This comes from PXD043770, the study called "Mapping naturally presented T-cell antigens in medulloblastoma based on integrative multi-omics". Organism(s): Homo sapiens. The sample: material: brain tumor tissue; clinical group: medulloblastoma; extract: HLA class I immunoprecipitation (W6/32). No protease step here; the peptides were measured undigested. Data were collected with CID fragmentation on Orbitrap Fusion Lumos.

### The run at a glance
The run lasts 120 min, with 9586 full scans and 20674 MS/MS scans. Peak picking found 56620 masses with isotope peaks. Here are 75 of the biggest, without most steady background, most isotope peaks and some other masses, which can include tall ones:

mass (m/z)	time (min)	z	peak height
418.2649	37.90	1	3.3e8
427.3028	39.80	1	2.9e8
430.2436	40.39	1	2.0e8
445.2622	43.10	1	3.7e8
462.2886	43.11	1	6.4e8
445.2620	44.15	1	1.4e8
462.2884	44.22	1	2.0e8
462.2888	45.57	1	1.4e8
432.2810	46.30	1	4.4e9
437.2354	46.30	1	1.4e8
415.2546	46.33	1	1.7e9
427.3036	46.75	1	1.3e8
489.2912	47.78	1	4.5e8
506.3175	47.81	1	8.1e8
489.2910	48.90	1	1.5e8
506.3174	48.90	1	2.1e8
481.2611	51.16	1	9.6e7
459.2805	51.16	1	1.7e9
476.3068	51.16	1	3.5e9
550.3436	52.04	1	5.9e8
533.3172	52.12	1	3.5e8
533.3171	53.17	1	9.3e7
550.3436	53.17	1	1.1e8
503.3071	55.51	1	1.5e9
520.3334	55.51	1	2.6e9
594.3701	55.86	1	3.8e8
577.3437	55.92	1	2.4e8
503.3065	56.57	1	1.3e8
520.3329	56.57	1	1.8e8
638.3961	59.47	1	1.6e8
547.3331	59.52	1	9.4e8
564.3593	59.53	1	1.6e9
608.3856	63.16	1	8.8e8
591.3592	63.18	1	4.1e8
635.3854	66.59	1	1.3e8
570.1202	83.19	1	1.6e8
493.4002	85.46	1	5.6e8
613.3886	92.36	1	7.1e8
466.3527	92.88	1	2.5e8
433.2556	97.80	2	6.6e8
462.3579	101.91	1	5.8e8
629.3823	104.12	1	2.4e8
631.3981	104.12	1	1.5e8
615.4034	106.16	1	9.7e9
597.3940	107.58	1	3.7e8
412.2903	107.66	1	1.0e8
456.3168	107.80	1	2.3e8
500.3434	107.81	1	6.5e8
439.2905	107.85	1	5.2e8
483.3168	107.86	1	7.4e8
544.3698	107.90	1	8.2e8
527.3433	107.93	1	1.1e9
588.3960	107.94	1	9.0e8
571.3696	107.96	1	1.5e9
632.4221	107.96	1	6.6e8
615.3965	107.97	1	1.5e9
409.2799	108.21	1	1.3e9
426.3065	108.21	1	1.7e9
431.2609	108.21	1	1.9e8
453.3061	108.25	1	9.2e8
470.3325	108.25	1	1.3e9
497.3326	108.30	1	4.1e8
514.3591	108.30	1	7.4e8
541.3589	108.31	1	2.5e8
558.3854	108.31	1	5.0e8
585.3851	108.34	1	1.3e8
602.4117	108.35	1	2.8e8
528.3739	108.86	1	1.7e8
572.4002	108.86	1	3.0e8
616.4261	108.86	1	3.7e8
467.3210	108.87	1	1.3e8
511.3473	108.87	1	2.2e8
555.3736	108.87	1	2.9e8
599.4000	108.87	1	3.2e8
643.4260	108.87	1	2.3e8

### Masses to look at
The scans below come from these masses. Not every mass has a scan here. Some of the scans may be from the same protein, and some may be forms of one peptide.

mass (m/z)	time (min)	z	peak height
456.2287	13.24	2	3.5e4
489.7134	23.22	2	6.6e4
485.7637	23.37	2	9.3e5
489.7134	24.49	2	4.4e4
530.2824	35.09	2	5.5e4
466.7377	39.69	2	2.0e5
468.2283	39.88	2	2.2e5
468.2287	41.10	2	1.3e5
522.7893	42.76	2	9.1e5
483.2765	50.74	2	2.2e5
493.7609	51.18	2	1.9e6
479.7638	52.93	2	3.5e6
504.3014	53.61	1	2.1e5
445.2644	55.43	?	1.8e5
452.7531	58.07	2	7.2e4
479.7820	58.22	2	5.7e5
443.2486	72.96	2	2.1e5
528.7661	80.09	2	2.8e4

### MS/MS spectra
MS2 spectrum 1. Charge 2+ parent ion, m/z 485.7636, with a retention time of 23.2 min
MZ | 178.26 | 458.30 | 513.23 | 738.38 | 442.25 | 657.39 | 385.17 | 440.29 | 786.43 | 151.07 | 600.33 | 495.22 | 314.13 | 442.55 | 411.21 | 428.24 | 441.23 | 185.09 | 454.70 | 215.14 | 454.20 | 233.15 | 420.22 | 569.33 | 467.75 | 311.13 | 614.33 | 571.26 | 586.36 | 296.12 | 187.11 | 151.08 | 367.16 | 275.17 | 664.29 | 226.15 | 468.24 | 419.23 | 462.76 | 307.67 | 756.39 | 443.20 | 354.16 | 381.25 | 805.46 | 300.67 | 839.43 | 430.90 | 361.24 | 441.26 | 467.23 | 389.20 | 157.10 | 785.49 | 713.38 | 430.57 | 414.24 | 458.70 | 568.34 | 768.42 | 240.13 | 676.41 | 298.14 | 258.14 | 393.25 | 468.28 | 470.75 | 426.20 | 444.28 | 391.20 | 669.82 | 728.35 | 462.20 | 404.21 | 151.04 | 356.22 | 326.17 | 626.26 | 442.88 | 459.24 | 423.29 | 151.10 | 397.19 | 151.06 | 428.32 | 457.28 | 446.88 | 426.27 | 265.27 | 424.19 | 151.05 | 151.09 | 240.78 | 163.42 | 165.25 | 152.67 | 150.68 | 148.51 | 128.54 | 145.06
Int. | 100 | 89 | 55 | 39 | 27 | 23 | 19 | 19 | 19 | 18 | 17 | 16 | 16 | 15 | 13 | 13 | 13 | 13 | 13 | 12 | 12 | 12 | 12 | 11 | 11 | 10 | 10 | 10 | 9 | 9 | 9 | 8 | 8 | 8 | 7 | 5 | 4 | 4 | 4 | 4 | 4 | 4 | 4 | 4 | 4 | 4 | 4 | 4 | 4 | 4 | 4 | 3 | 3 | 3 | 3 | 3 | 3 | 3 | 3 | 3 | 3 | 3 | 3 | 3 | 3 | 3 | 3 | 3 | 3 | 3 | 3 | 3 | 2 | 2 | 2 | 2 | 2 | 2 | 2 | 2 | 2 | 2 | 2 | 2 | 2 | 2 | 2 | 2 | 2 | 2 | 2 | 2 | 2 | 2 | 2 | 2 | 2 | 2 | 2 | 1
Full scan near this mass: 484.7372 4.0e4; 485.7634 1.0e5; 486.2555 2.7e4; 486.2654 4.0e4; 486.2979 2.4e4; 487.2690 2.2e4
Peaks accounted for:
m/z 157.10: a2
m/z 185.09: b2
m/z 215.14: y2-H2O
m/z 226.15: PK internal
m/z 233.15: y2
m/z 296.12: b3-H2O
m/z 298.14: PEA internal
m/z 314.13: b3
m/z 361.24: y3
m/z 367.16: b4-H2O
m/z 385.17: b4
m/z 411.21: b8-H2O²⁺
m/z 420.22: b8²⁺
m/z 426.20: PEAQ internal
m/z 440.29: y4-H2O
m/z 442.25: y8²⁺
m/z 458.30: y4
m/z 495.22: b5-H2O
m/z 513.23: b5
m/z 568.34: y5-H2O
m/z 569.33: y5-NH3
m/z 586.36: y5
m/z 657.39: y6
m/z 738.38: b7
m/z 768.42: y7-H2O
m/z 786.43: y7
m/z 839.43: b8
Candidate peptides:
- SPEAQPKTL, 0.99
Source protein: Double-stranded RNA-specific adenosine deaminase (ADAR, P55265)

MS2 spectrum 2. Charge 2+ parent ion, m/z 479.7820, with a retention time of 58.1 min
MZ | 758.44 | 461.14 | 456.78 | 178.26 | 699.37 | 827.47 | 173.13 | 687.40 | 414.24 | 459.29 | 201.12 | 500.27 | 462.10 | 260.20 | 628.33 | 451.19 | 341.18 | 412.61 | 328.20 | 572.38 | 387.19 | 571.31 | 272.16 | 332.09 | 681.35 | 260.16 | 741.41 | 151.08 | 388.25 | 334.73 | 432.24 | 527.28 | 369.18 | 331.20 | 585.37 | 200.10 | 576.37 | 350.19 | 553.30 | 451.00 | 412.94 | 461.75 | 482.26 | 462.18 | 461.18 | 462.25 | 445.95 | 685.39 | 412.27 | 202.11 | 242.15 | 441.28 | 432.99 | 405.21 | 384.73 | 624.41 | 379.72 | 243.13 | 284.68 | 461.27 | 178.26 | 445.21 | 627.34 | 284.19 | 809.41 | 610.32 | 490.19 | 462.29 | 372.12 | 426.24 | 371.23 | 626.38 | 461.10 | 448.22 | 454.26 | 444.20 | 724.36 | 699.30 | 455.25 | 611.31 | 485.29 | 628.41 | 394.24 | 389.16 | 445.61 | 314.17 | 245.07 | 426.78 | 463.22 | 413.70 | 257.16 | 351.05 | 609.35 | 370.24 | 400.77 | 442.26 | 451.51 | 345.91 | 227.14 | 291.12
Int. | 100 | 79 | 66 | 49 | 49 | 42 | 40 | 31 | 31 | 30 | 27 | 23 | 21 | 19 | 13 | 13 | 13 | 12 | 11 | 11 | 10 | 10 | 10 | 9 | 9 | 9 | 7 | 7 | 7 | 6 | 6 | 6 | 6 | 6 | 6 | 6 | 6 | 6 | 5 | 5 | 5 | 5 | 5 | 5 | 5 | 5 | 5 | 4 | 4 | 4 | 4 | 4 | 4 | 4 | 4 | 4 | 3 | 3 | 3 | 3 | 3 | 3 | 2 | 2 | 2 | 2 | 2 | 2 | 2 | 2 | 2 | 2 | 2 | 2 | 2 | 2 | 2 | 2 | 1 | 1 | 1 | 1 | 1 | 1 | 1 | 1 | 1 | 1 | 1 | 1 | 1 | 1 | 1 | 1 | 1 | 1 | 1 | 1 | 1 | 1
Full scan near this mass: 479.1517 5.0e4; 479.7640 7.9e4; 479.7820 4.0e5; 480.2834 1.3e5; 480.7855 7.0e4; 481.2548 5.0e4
Peaks accounted for:
m/z 173.13: a2
m/z 200.10: AQ internal
m/z 201.12: b2
m/z 257.16: QK internal
m/z 260.20: y2
m/z 272.16: b3
m/z 328.20: AQK internal
m/z 369.18: b4-H2O
m/z 370.24: y3-H2O
m/z 371.23: y3-NH3
m/z 379.72: y7²⁺
m/z 387.19: b4
m/z 388.25: y3
m/z 414.24: b8²⁺
m/z 441.28: y4-H2O
m/z 442.26: y4-NH3
m/z 459.29: y4
m/z 482.26: b5-H2O
m/z 500.27: b5
m/z 553.30: b6-H2O
m/z 571.31: b6
m/z 572.38: y5
m/z 681.35: b7-H2O
m/z 687.40: y6
m/z 699.37: b7
m/z 741.41: y7-NH3
m/z 758.44: y7
m/z 827.47: b8
Candidate peptides:
- SLADIAQKL, 0.99
Source protein: 26S proteasome non-ATPase regulatory subunit 3 (PSMD3, O43242)

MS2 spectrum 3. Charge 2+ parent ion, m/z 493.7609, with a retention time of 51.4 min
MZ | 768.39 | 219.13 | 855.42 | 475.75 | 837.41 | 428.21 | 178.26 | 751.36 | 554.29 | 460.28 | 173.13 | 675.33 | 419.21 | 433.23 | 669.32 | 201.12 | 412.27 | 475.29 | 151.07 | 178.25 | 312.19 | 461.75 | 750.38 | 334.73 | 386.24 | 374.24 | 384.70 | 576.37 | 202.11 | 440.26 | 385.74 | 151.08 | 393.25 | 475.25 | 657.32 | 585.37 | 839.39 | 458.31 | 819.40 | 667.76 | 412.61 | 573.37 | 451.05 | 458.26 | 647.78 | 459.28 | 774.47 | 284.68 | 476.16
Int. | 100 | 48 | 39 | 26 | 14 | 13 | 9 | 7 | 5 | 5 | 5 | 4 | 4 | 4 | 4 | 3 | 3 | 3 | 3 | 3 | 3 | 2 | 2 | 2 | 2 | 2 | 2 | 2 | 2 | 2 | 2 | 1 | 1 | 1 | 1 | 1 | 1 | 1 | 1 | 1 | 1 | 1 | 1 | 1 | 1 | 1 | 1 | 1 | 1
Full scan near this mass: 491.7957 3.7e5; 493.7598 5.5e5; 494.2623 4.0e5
Peaks accounted for:
m/z 201.12: y2-H2O
m/z 219.13: y2
m/z 312.19: b3
m/z 657.32: y7-H2O
m/z 675.33: y7
m/z 750.38: b8-H2O
m/z 751.36: b8-NH3
m/z 768.39: b8
m/z 837.41: b9-H2O
m/z 855.42: b9
Candidate peptides:
- ITPSPSGQSI, 0.35
- LSVQDQPSL, 0.30
- LSVQDPQSL, 0.05

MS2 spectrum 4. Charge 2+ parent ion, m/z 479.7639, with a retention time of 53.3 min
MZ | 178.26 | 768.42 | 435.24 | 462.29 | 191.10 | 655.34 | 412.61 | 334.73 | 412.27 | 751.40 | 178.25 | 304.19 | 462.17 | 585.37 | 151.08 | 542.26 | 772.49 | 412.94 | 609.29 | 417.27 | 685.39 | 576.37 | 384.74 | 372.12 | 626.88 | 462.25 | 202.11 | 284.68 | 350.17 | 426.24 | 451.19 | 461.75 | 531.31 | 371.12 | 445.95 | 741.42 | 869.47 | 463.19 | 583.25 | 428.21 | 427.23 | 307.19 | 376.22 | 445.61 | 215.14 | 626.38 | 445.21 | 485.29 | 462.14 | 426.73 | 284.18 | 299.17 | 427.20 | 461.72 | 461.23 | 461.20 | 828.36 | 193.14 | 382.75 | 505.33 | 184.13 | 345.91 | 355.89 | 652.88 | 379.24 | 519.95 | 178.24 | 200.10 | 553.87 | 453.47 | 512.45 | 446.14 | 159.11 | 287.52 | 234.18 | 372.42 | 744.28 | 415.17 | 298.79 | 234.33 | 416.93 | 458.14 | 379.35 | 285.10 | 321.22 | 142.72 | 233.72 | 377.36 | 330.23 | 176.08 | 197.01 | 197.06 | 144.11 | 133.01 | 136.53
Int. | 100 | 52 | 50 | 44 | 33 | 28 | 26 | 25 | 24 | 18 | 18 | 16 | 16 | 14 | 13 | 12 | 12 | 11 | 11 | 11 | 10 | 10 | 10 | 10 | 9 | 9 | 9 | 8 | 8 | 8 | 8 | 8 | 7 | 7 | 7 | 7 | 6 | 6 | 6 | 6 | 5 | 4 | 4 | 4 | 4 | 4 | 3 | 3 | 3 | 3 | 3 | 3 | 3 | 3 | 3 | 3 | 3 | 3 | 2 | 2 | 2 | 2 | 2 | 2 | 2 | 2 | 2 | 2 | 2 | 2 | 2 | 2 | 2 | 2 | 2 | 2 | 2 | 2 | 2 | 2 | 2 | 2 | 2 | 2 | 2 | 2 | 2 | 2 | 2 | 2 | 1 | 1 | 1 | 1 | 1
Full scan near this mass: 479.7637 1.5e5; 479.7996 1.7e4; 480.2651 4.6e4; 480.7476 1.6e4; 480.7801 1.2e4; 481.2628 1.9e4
Peaks accounted for:
m/z 191.10: y2
m/z 200.10: b2
m/z 299.17: b3
m/z 304.19: y3
m/z 417.27: y4
m/z 428.21: b4
m/z 531.31: y5
m/z 542.26: b5
m/z 655.34: b6
m/z 741.42: y7-H2O
m/z 751.40: b7-NH3
m/z 768.42: b7
m/z 869.47: b8
Candidate peptides:
- AQVENLITA, 0.99
Source protein: FXYD domain-containing ion transport regulator 6 (FXYD6, Q9H0Q3)

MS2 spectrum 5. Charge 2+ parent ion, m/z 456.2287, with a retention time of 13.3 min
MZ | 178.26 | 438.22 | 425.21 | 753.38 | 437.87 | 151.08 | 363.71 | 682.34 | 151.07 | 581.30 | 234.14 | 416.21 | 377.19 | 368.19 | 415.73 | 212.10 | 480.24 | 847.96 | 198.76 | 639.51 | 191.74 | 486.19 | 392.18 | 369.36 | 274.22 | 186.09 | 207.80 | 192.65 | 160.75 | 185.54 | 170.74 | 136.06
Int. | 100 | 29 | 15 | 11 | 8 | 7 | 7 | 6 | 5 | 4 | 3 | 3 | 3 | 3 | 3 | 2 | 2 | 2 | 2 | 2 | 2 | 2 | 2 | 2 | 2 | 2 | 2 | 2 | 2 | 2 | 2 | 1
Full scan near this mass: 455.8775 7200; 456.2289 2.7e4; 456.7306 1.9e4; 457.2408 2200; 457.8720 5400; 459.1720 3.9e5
Peaks accounted for:
m/z 212.10: b3-H2O
m/z 234.14: y2
m/z 368.19: y7-H2O²⁺
m/z 377.19: y7²⁺
m/z 480.24: y4
m/z 581.30: y5
m/z 682.34: y6
m/z 753.38: y7
Candidate peptides:
- GTATTM(+15.99)VSK, 0.90
Source protein: Bone morphogenetic protein receptor type-2 (BMPR2, Q13873)

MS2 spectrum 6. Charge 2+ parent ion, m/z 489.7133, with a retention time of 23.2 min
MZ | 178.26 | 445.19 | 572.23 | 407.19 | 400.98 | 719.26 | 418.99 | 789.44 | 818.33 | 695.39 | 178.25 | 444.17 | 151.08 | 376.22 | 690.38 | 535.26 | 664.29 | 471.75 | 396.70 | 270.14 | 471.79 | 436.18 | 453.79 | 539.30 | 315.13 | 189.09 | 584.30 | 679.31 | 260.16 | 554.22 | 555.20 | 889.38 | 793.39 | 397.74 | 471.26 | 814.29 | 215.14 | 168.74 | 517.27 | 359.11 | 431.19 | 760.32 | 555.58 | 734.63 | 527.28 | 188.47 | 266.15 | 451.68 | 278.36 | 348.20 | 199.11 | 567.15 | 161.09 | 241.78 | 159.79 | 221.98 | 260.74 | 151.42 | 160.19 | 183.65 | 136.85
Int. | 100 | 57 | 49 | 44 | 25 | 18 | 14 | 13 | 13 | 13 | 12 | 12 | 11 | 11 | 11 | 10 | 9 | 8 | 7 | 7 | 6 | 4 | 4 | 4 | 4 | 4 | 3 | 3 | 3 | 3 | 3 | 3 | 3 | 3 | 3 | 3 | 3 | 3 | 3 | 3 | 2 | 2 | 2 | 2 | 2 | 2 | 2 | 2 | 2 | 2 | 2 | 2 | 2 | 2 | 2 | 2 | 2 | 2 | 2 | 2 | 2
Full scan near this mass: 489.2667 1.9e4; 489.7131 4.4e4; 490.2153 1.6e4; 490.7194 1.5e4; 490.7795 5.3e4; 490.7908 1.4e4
Peaks accounted for:
m/z 161.09: y2
m/z 260.16: y3
m/z 315.13: b3
m/z 407.19: y4
m/z 444.17: b4
m/z 471.26: y6-CH4SO
m/z 535.26: y6
m/z 554.22: b6-H2O
m/z 555.20: b6-NH3
m/z 572.23: b6
m/z 664.29: y7
m/z 719.26: b7
m/z 818.33: b8
m/z 889.38: b9
Candidate peptides:
- GEQEGAM(+15.99)VAA, 0.99
Source protein: Heterogeneous nuclear ribonucleoprotein D0 (HNRNPD, Q14103)

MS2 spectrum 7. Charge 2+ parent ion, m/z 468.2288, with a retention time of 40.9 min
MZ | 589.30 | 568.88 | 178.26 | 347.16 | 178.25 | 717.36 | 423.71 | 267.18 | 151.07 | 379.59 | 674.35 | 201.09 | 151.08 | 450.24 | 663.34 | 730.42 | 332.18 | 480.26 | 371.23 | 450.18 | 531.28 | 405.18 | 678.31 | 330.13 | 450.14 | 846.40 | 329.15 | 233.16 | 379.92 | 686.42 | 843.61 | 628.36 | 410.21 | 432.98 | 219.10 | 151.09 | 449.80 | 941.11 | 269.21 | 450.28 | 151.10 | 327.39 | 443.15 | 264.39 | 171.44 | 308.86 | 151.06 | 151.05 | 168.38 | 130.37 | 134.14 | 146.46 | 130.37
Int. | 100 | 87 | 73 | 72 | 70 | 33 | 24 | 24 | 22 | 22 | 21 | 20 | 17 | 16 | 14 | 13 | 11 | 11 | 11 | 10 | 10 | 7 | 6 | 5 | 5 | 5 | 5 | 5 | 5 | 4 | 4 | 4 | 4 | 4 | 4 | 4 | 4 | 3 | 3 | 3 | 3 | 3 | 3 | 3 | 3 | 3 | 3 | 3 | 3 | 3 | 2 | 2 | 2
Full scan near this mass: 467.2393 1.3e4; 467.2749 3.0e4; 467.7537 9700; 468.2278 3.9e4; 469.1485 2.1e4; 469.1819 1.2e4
Peaks accounted for:
m/z 201.09: y2-H2O
m/z 219.10: y2
m/z 329.15: y3-H2O
m/z 330.13: y3-NH3
m/z 347.16: y3
m/z 405.18: b4
m/z 531.28: y5
m/z 589.30: b6
m/z 678.31: y6
m/z 717.36: b7
m/z 846.40: b8
Candidate peptides:
- SAVM(+15.99)ALQEA, 0.99
Source protein: Histone H3.1 (H3C1, P68431) (or a close relative)

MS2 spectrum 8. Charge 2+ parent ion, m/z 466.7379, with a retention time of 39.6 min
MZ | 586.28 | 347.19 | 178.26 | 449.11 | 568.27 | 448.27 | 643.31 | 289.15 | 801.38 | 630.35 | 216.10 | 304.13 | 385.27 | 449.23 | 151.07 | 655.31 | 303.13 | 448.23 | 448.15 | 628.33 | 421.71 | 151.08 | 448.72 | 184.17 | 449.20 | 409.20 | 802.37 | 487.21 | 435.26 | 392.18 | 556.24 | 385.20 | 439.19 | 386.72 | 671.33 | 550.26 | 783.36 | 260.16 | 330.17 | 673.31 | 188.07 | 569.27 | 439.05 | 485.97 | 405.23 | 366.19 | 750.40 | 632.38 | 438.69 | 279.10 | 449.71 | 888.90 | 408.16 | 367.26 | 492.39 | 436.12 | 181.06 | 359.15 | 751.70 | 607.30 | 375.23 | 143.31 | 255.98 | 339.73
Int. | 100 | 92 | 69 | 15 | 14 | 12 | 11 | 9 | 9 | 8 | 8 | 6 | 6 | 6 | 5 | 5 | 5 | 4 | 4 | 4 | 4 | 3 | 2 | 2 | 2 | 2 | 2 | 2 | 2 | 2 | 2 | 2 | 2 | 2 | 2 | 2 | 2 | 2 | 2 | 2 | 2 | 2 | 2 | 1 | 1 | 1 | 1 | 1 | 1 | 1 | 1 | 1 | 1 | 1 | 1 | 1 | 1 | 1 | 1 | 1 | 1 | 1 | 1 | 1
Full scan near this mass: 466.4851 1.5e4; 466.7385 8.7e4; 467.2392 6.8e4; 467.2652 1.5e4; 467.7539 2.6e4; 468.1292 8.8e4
Peaks accounted for:
m/z 216.10: b2
m/z 260.16: y2
m/z 303.13: b3
m/z 330.17: y3-NH3
m/z 347.19: y3
m/z 487.21: b5
m/z 568.27: b6-H2O
m/z 586.28: b6
m/z 630.35: y6
m/z 673.31: b7
m/z 783.36: b8-H2O
m/z 801.38: b8
Candidate peptides:
- SQSPSVSQL, 0.99
Source protein: Melanoma antigen preferentially expressed in tumors (PRAME, P78395)

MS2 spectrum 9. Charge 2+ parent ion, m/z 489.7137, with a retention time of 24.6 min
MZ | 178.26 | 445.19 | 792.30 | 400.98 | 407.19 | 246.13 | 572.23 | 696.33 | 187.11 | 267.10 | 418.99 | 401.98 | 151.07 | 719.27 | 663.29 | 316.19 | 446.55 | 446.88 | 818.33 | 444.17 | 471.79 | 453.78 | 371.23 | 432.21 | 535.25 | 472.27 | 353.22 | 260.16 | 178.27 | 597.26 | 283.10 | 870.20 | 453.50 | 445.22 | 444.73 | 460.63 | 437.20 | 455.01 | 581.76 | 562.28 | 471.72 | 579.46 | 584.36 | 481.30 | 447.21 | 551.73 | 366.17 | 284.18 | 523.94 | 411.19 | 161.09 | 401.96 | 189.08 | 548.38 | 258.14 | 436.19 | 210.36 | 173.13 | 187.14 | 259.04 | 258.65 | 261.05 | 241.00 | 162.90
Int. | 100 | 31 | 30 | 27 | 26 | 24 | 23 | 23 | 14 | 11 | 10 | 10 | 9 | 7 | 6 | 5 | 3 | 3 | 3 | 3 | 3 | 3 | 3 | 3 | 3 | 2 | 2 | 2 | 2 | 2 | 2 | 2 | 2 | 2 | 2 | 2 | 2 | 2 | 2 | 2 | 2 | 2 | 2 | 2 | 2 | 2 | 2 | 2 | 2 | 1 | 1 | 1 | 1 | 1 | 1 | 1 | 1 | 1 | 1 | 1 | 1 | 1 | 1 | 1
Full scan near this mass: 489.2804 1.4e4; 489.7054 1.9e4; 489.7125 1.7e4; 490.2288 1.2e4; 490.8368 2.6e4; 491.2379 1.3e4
Same precursor as scan 6. Recurring here: scan 6's b4, b6, b7, b8, y2, y3, y4 and y6.
Peaks accounted for:
m/z 161.09: y2
m/z 260.16: y3
m/z 407.19: y4
m/z 444.17: b4
m/z 535.25: y6
m/z 572.23: b6
m/z 719.27: b7
m/z 818.33: b8
Candidate peptides:
- GEQEGAM(+15.99)VAA, 0.90
Source protein: Heterogeneous nuclear ribonucleoprotein D0 (HNRNPD, Q14103)

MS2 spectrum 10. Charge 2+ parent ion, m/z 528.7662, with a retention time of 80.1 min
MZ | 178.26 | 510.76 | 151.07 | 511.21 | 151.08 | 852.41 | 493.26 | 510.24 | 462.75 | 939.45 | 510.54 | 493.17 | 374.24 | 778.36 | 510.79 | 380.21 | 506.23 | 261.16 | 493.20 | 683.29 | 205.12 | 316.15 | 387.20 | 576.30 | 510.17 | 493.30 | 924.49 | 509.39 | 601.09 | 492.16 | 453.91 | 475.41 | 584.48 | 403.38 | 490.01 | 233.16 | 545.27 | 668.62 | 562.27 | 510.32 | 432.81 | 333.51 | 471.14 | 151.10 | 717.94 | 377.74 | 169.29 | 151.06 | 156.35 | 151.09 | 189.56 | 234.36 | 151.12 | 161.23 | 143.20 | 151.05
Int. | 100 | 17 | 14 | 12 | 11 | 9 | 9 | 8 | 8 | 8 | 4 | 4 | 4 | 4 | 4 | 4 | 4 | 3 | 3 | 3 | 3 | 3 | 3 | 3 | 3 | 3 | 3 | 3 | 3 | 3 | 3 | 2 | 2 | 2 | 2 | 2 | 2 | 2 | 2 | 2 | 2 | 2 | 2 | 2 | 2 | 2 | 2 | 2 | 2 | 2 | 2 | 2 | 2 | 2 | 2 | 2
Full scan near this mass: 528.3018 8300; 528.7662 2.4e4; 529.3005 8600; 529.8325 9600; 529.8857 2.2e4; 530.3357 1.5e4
Peaks accounted for:
m/z 205.12: y2
m/z 233.16: a2
m/z 261.16: b2
m/z 316.15: y3-H2O
m/z 374.24: b3
m/z 576.30: b5
m/z 683.29: y6
m/z 778.36: y7-H2O
m/z 852.41: b7
m/z 939.45: b8
Candidate peptides:
- FIISDFESV, 0.90
Source protein: Endoplasmic reticulum aminopeptidase 1 (ERAP1, Q9NZ08)

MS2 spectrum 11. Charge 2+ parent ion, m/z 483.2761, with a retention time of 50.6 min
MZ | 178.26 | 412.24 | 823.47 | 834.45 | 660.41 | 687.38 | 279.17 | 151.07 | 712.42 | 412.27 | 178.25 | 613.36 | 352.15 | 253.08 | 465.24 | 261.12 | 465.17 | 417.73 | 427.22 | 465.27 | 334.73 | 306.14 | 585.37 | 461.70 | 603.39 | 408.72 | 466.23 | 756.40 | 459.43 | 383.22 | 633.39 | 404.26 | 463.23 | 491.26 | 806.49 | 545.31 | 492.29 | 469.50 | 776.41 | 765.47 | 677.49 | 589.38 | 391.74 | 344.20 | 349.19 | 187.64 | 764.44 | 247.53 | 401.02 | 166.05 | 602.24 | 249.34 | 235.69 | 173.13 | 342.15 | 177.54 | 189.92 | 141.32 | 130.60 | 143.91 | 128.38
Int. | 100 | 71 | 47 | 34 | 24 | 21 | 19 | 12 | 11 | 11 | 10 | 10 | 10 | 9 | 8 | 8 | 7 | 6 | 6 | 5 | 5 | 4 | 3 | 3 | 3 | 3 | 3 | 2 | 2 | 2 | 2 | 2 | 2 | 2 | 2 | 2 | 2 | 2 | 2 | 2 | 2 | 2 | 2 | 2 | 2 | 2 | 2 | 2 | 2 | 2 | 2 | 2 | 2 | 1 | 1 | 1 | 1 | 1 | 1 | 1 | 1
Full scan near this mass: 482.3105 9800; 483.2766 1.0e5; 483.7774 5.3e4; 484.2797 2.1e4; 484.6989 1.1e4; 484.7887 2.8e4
Peaks accounted for:
m/z 279.17: y2
m/z 306.14: b3
m/z 344.20: b7²⁺
m/z 349.19: YGK internal
m/z 408.72: b8-H2O²⁺
m/z 412.24: y7²⁺
m/z 417.73: b8²⁺
m/z 491.26: b5
m/z 603.39: y5
m/z 660.41: y6
m/z 687.38: b7
m/z 823.47: y7
m/z 834.45: b8
Candidate peptides:
- AAYGKPVFL, 0.99
Source protein: Phosphatidylcholine-sterol acyltransferase (LCAT, P04180)

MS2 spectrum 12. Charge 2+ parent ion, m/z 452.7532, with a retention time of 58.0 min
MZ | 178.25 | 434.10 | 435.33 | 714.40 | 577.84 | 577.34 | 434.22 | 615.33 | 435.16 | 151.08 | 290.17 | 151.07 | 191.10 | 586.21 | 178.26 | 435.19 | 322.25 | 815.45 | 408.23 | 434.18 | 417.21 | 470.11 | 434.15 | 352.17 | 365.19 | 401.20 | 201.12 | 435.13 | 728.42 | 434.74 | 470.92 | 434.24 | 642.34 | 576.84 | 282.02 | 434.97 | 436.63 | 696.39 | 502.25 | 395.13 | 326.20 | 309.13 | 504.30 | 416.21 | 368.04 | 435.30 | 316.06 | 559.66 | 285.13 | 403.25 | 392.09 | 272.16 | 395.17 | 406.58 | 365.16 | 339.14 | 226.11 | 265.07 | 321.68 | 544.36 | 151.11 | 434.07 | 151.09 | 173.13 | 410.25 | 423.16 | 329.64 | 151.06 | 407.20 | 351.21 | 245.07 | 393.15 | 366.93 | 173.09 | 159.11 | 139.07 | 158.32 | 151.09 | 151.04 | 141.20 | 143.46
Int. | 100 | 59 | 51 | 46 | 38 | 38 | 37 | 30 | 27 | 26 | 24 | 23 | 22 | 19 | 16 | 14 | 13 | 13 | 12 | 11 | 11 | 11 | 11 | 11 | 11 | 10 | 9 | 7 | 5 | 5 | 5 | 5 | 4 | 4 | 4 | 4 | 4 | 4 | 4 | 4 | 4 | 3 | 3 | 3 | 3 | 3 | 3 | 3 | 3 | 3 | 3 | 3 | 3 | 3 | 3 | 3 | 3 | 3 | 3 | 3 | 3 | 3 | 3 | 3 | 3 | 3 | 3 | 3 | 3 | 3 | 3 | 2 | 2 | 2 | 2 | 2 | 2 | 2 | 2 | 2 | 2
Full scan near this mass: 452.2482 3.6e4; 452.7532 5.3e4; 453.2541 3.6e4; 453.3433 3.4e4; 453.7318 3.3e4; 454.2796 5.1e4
Peaks accounted for:
m/z 173.09: y2-H2O
m/z 191.10: y2
m/z 272.16: b3
m/z 290.17: y3
m/z 401.20: b4
m/z 403.25: y4
m/z 502.25: b5
m/z 504.30: y5
m/z 615.33: b6
m/z 696.39: b7-H2O
m/z 714.40: b7
m/z 728.42: y7-H2O
m/z 815.45: b8
Candidate peptides:
- SAIETLVTA, 0.99
Source protein: Cleavage and polyadenylation specificity factor subunit 6 (CPSF6, Q16630)

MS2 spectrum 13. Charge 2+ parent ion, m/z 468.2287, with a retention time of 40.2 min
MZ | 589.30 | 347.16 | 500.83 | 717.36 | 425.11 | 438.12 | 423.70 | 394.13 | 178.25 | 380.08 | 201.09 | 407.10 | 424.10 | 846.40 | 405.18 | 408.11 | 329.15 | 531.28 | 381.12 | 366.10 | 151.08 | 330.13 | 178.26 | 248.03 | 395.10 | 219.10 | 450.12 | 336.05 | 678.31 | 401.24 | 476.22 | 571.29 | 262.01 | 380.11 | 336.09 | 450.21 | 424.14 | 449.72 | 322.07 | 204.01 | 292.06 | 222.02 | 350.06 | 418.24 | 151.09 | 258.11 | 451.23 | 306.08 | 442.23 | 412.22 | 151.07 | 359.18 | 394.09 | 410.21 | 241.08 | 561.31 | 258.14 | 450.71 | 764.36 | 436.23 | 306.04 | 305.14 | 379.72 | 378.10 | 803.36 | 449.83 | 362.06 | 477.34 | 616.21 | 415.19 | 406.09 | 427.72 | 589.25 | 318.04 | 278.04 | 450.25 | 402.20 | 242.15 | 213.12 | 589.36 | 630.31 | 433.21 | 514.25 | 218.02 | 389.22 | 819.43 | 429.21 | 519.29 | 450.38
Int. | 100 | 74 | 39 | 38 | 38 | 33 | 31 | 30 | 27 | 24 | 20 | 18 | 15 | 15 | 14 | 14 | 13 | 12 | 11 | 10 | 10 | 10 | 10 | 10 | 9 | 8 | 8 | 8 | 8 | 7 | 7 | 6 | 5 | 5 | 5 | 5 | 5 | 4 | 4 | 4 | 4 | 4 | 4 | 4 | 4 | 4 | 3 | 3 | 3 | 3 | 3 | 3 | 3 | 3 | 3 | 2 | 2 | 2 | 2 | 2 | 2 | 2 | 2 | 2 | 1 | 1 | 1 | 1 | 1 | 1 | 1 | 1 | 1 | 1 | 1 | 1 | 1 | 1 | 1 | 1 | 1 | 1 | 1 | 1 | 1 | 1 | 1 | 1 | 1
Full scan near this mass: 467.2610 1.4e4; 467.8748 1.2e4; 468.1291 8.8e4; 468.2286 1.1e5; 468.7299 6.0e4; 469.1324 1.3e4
Same precursor as scan 7. The peaks in common include scan 7's b4, b6, b7, b8, y2, y3, y5 and y6.
Peaks accounted for:
m/z 201.09: y2-H2O
m/z 219.10: y2
m/z 242.15: LQ internal
m/z 258.11: QE internal
m/z 258.14: b3
m/z 329.15: y3-H2O
m/z 330.13: y3-NH3
m/z 347.16: y3
m/z 405.18: b4
m/z 412.22: b5-CH4SO
m/z 436.23: prec-CH4SO²⁺
m/z 442.23: y4-H2O
m/z 476.22: b5
m/z 514.25: y5-NH3
m/z 531.28: y5
m/z 561.31: a6
m/z 571.29: b6-H2O
m/z 589.30: b6
m/z 678.31: y6
m/z 717.36: b7
m/z 846.40: b8
Candidate peptides:
- SAVM(+15.99)ALQEA, 0.99
Source protein: Histone H3.1 (H3C1, P68431) (or a close relative)

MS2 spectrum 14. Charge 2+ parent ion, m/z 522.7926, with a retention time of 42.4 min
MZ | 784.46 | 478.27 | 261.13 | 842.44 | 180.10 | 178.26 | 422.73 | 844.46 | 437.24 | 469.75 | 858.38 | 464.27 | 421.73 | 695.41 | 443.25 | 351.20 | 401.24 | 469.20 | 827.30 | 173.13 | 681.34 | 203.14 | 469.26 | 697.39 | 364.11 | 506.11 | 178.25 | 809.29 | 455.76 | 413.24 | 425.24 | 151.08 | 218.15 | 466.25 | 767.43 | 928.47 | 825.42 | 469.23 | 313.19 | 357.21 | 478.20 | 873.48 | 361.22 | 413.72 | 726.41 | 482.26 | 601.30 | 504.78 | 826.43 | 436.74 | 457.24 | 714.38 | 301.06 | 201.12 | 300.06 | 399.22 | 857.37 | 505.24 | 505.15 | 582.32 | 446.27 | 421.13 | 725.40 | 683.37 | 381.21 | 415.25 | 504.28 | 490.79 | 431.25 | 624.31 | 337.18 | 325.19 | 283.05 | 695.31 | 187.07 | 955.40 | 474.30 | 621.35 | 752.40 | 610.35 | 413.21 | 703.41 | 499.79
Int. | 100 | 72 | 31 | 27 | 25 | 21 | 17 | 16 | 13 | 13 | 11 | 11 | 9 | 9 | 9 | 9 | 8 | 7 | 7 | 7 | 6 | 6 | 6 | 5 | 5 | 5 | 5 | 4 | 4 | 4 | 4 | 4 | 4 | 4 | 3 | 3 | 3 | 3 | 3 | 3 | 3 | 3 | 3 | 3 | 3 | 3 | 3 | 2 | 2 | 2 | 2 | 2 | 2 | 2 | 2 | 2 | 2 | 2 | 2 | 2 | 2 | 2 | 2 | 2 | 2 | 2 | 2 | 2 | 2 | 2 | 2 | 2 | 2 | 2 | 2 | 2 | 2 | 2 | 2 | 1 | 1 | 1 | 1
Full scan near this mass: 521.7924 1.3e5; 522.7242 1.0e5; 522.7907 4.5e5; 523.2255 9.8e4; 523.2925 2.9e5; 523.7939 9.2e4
Peaks accounted for:
m/z 203.14: y2
m/z 261.13: b2
m/z 313.19: y3-H2O
m/z 357.21: KDI internal
m/z 413.21: b7-NH3²⁺
m/z 421.73: b7²⁺
m/z 457.24: y8-H2O²⁺
m/z 466.25: y8²⁺
m/z 469.26: b8-H2O²⁺
m/z 469.75: b8-NH3²⁺
m/z 478.27: b8²⁺
m/z 490.79: prec-CH4SO²⁺
m/z 582.32: PKDIQ internal
m/z 601.30: b5
m/z 695.41: PKDIQL internal
m/z 714.38: b6
m/z 767.43: y7-NH3
m/z 784.46: y7
m/z 825.42: b7-NH3
m/z 842.44: b7
Candidate peptides:
- IM(+15.99)PKDIQLA, 0.99
Source protein: Histone H3.1 (H3C1, P68431) (or a close relative)

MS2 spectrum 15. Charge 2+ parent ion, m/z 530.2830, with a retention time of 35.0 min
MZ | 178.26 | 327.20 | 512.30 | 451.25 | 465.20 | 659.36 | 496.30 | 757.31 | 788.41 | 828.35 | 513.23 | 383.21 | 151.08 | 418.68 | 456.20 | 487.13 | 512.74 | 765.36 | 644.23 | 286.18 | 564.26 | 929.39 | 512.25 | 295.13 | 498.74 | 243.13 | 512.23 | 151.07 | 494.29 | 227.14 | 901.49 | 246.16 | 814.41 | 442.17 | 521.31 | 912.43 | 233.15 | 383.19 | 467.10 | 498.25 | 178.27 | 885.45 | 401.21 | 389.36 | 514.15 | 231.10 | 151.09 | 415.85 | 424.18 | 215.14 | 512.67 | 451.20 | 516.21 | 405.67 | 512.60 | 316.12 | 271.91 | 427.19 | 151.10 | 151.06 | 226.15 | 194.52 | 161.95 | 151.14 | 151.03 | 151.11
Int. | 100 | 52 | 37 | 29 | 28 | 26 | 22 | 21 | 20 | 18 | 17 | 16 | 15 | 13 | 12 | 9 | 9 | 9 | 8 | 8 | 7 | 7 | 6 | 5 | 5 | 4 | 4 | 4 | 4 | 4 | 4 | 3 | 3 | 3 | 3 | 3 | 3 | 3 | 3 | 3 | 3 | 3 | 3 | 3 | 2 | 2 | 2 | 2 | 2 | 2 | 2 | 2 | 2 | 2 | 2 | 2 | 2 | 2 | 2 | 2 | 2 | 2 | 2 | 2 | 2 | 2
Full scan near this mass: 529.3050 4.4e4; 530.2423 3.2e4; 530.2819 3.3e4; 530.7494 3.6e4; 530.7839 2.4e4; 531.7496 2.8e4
Peaks accounted for:
m/z 246.16: y2
m/z 383.19: b4-H2O
m/z 383.21: y3
m/z 401.21: b4
m/z 451.25: y7²⁺
m/z 496.30: y4
m/z 564.26: b5
m/z 659.36: y5
m/z 788.41: y6
m/z 814.41: b7
m/z 885.45: b8
m/z 901.49: y7
Candidate peptides:
- SALEYIHAR, 0.99
Source protein: Serine/threonine-protein kinase SBK2 (SBK2, P0C263)

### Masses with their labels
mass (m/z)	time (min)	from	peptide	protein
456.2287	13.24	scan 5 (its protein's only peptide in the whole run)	GTATTM(+15.99)VSK	BMPR2 (rests on one peptide)
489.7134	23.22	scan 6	GEQEGAM(+15.99)VAA	HNRNPD
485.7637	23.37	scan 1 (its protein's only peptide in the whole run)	SPEAQPKTL	ADAR (rests on one peptide)
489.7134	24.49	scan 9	GEQEGAM(+15.99)VAA	HNRNPD
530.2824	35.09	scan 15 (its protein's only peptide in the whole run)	SALEYIHAR	SBK2 (rests on one peptide)
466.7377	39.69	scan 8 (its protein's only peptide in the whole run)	SQSPSVSQL	PRAME (rests on one peptide)
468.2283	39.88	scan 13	SAVM(+15.99)ALQEA	H3C1 (or a close relative)
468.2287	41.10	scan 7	SAVM(+15.99)ALQEA	H3C1 (or a close relative)
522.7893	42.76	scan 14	IM(+15.99)PKDIQLA	H3C1 (or a close relative)
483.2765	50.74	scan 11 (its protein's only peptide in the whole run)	AAYGKPVFL	LCAT (rests on one peptide)
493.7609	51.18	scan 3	ITPSPSGQSI (only a guess)	-
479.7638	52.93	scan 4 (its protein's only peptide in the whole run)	AQVENLITA	FXYD6 (rests on one peptide)
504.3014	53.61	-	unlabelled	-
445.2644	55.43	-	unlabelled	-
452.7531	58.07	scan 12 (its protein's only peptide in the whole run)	SAIETLVTA	CPSF6 (rests on one peptide)
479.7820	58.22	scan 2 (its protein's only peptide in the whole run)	SLADIAQKL	PSMD3 (rests on one peptide)
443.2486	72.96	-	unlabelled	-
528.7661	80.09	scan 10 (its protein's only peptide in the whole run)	FIISDFESV	ERAP1 (rests on one peptide)

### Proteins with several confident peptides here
- Scans 7, 13 and 14: 2 peptides of Histone H3.1 (H3C1, P68431). These scans cover residues 88-96 and 120-128 of its 136 residues. Each could also come from a close relative.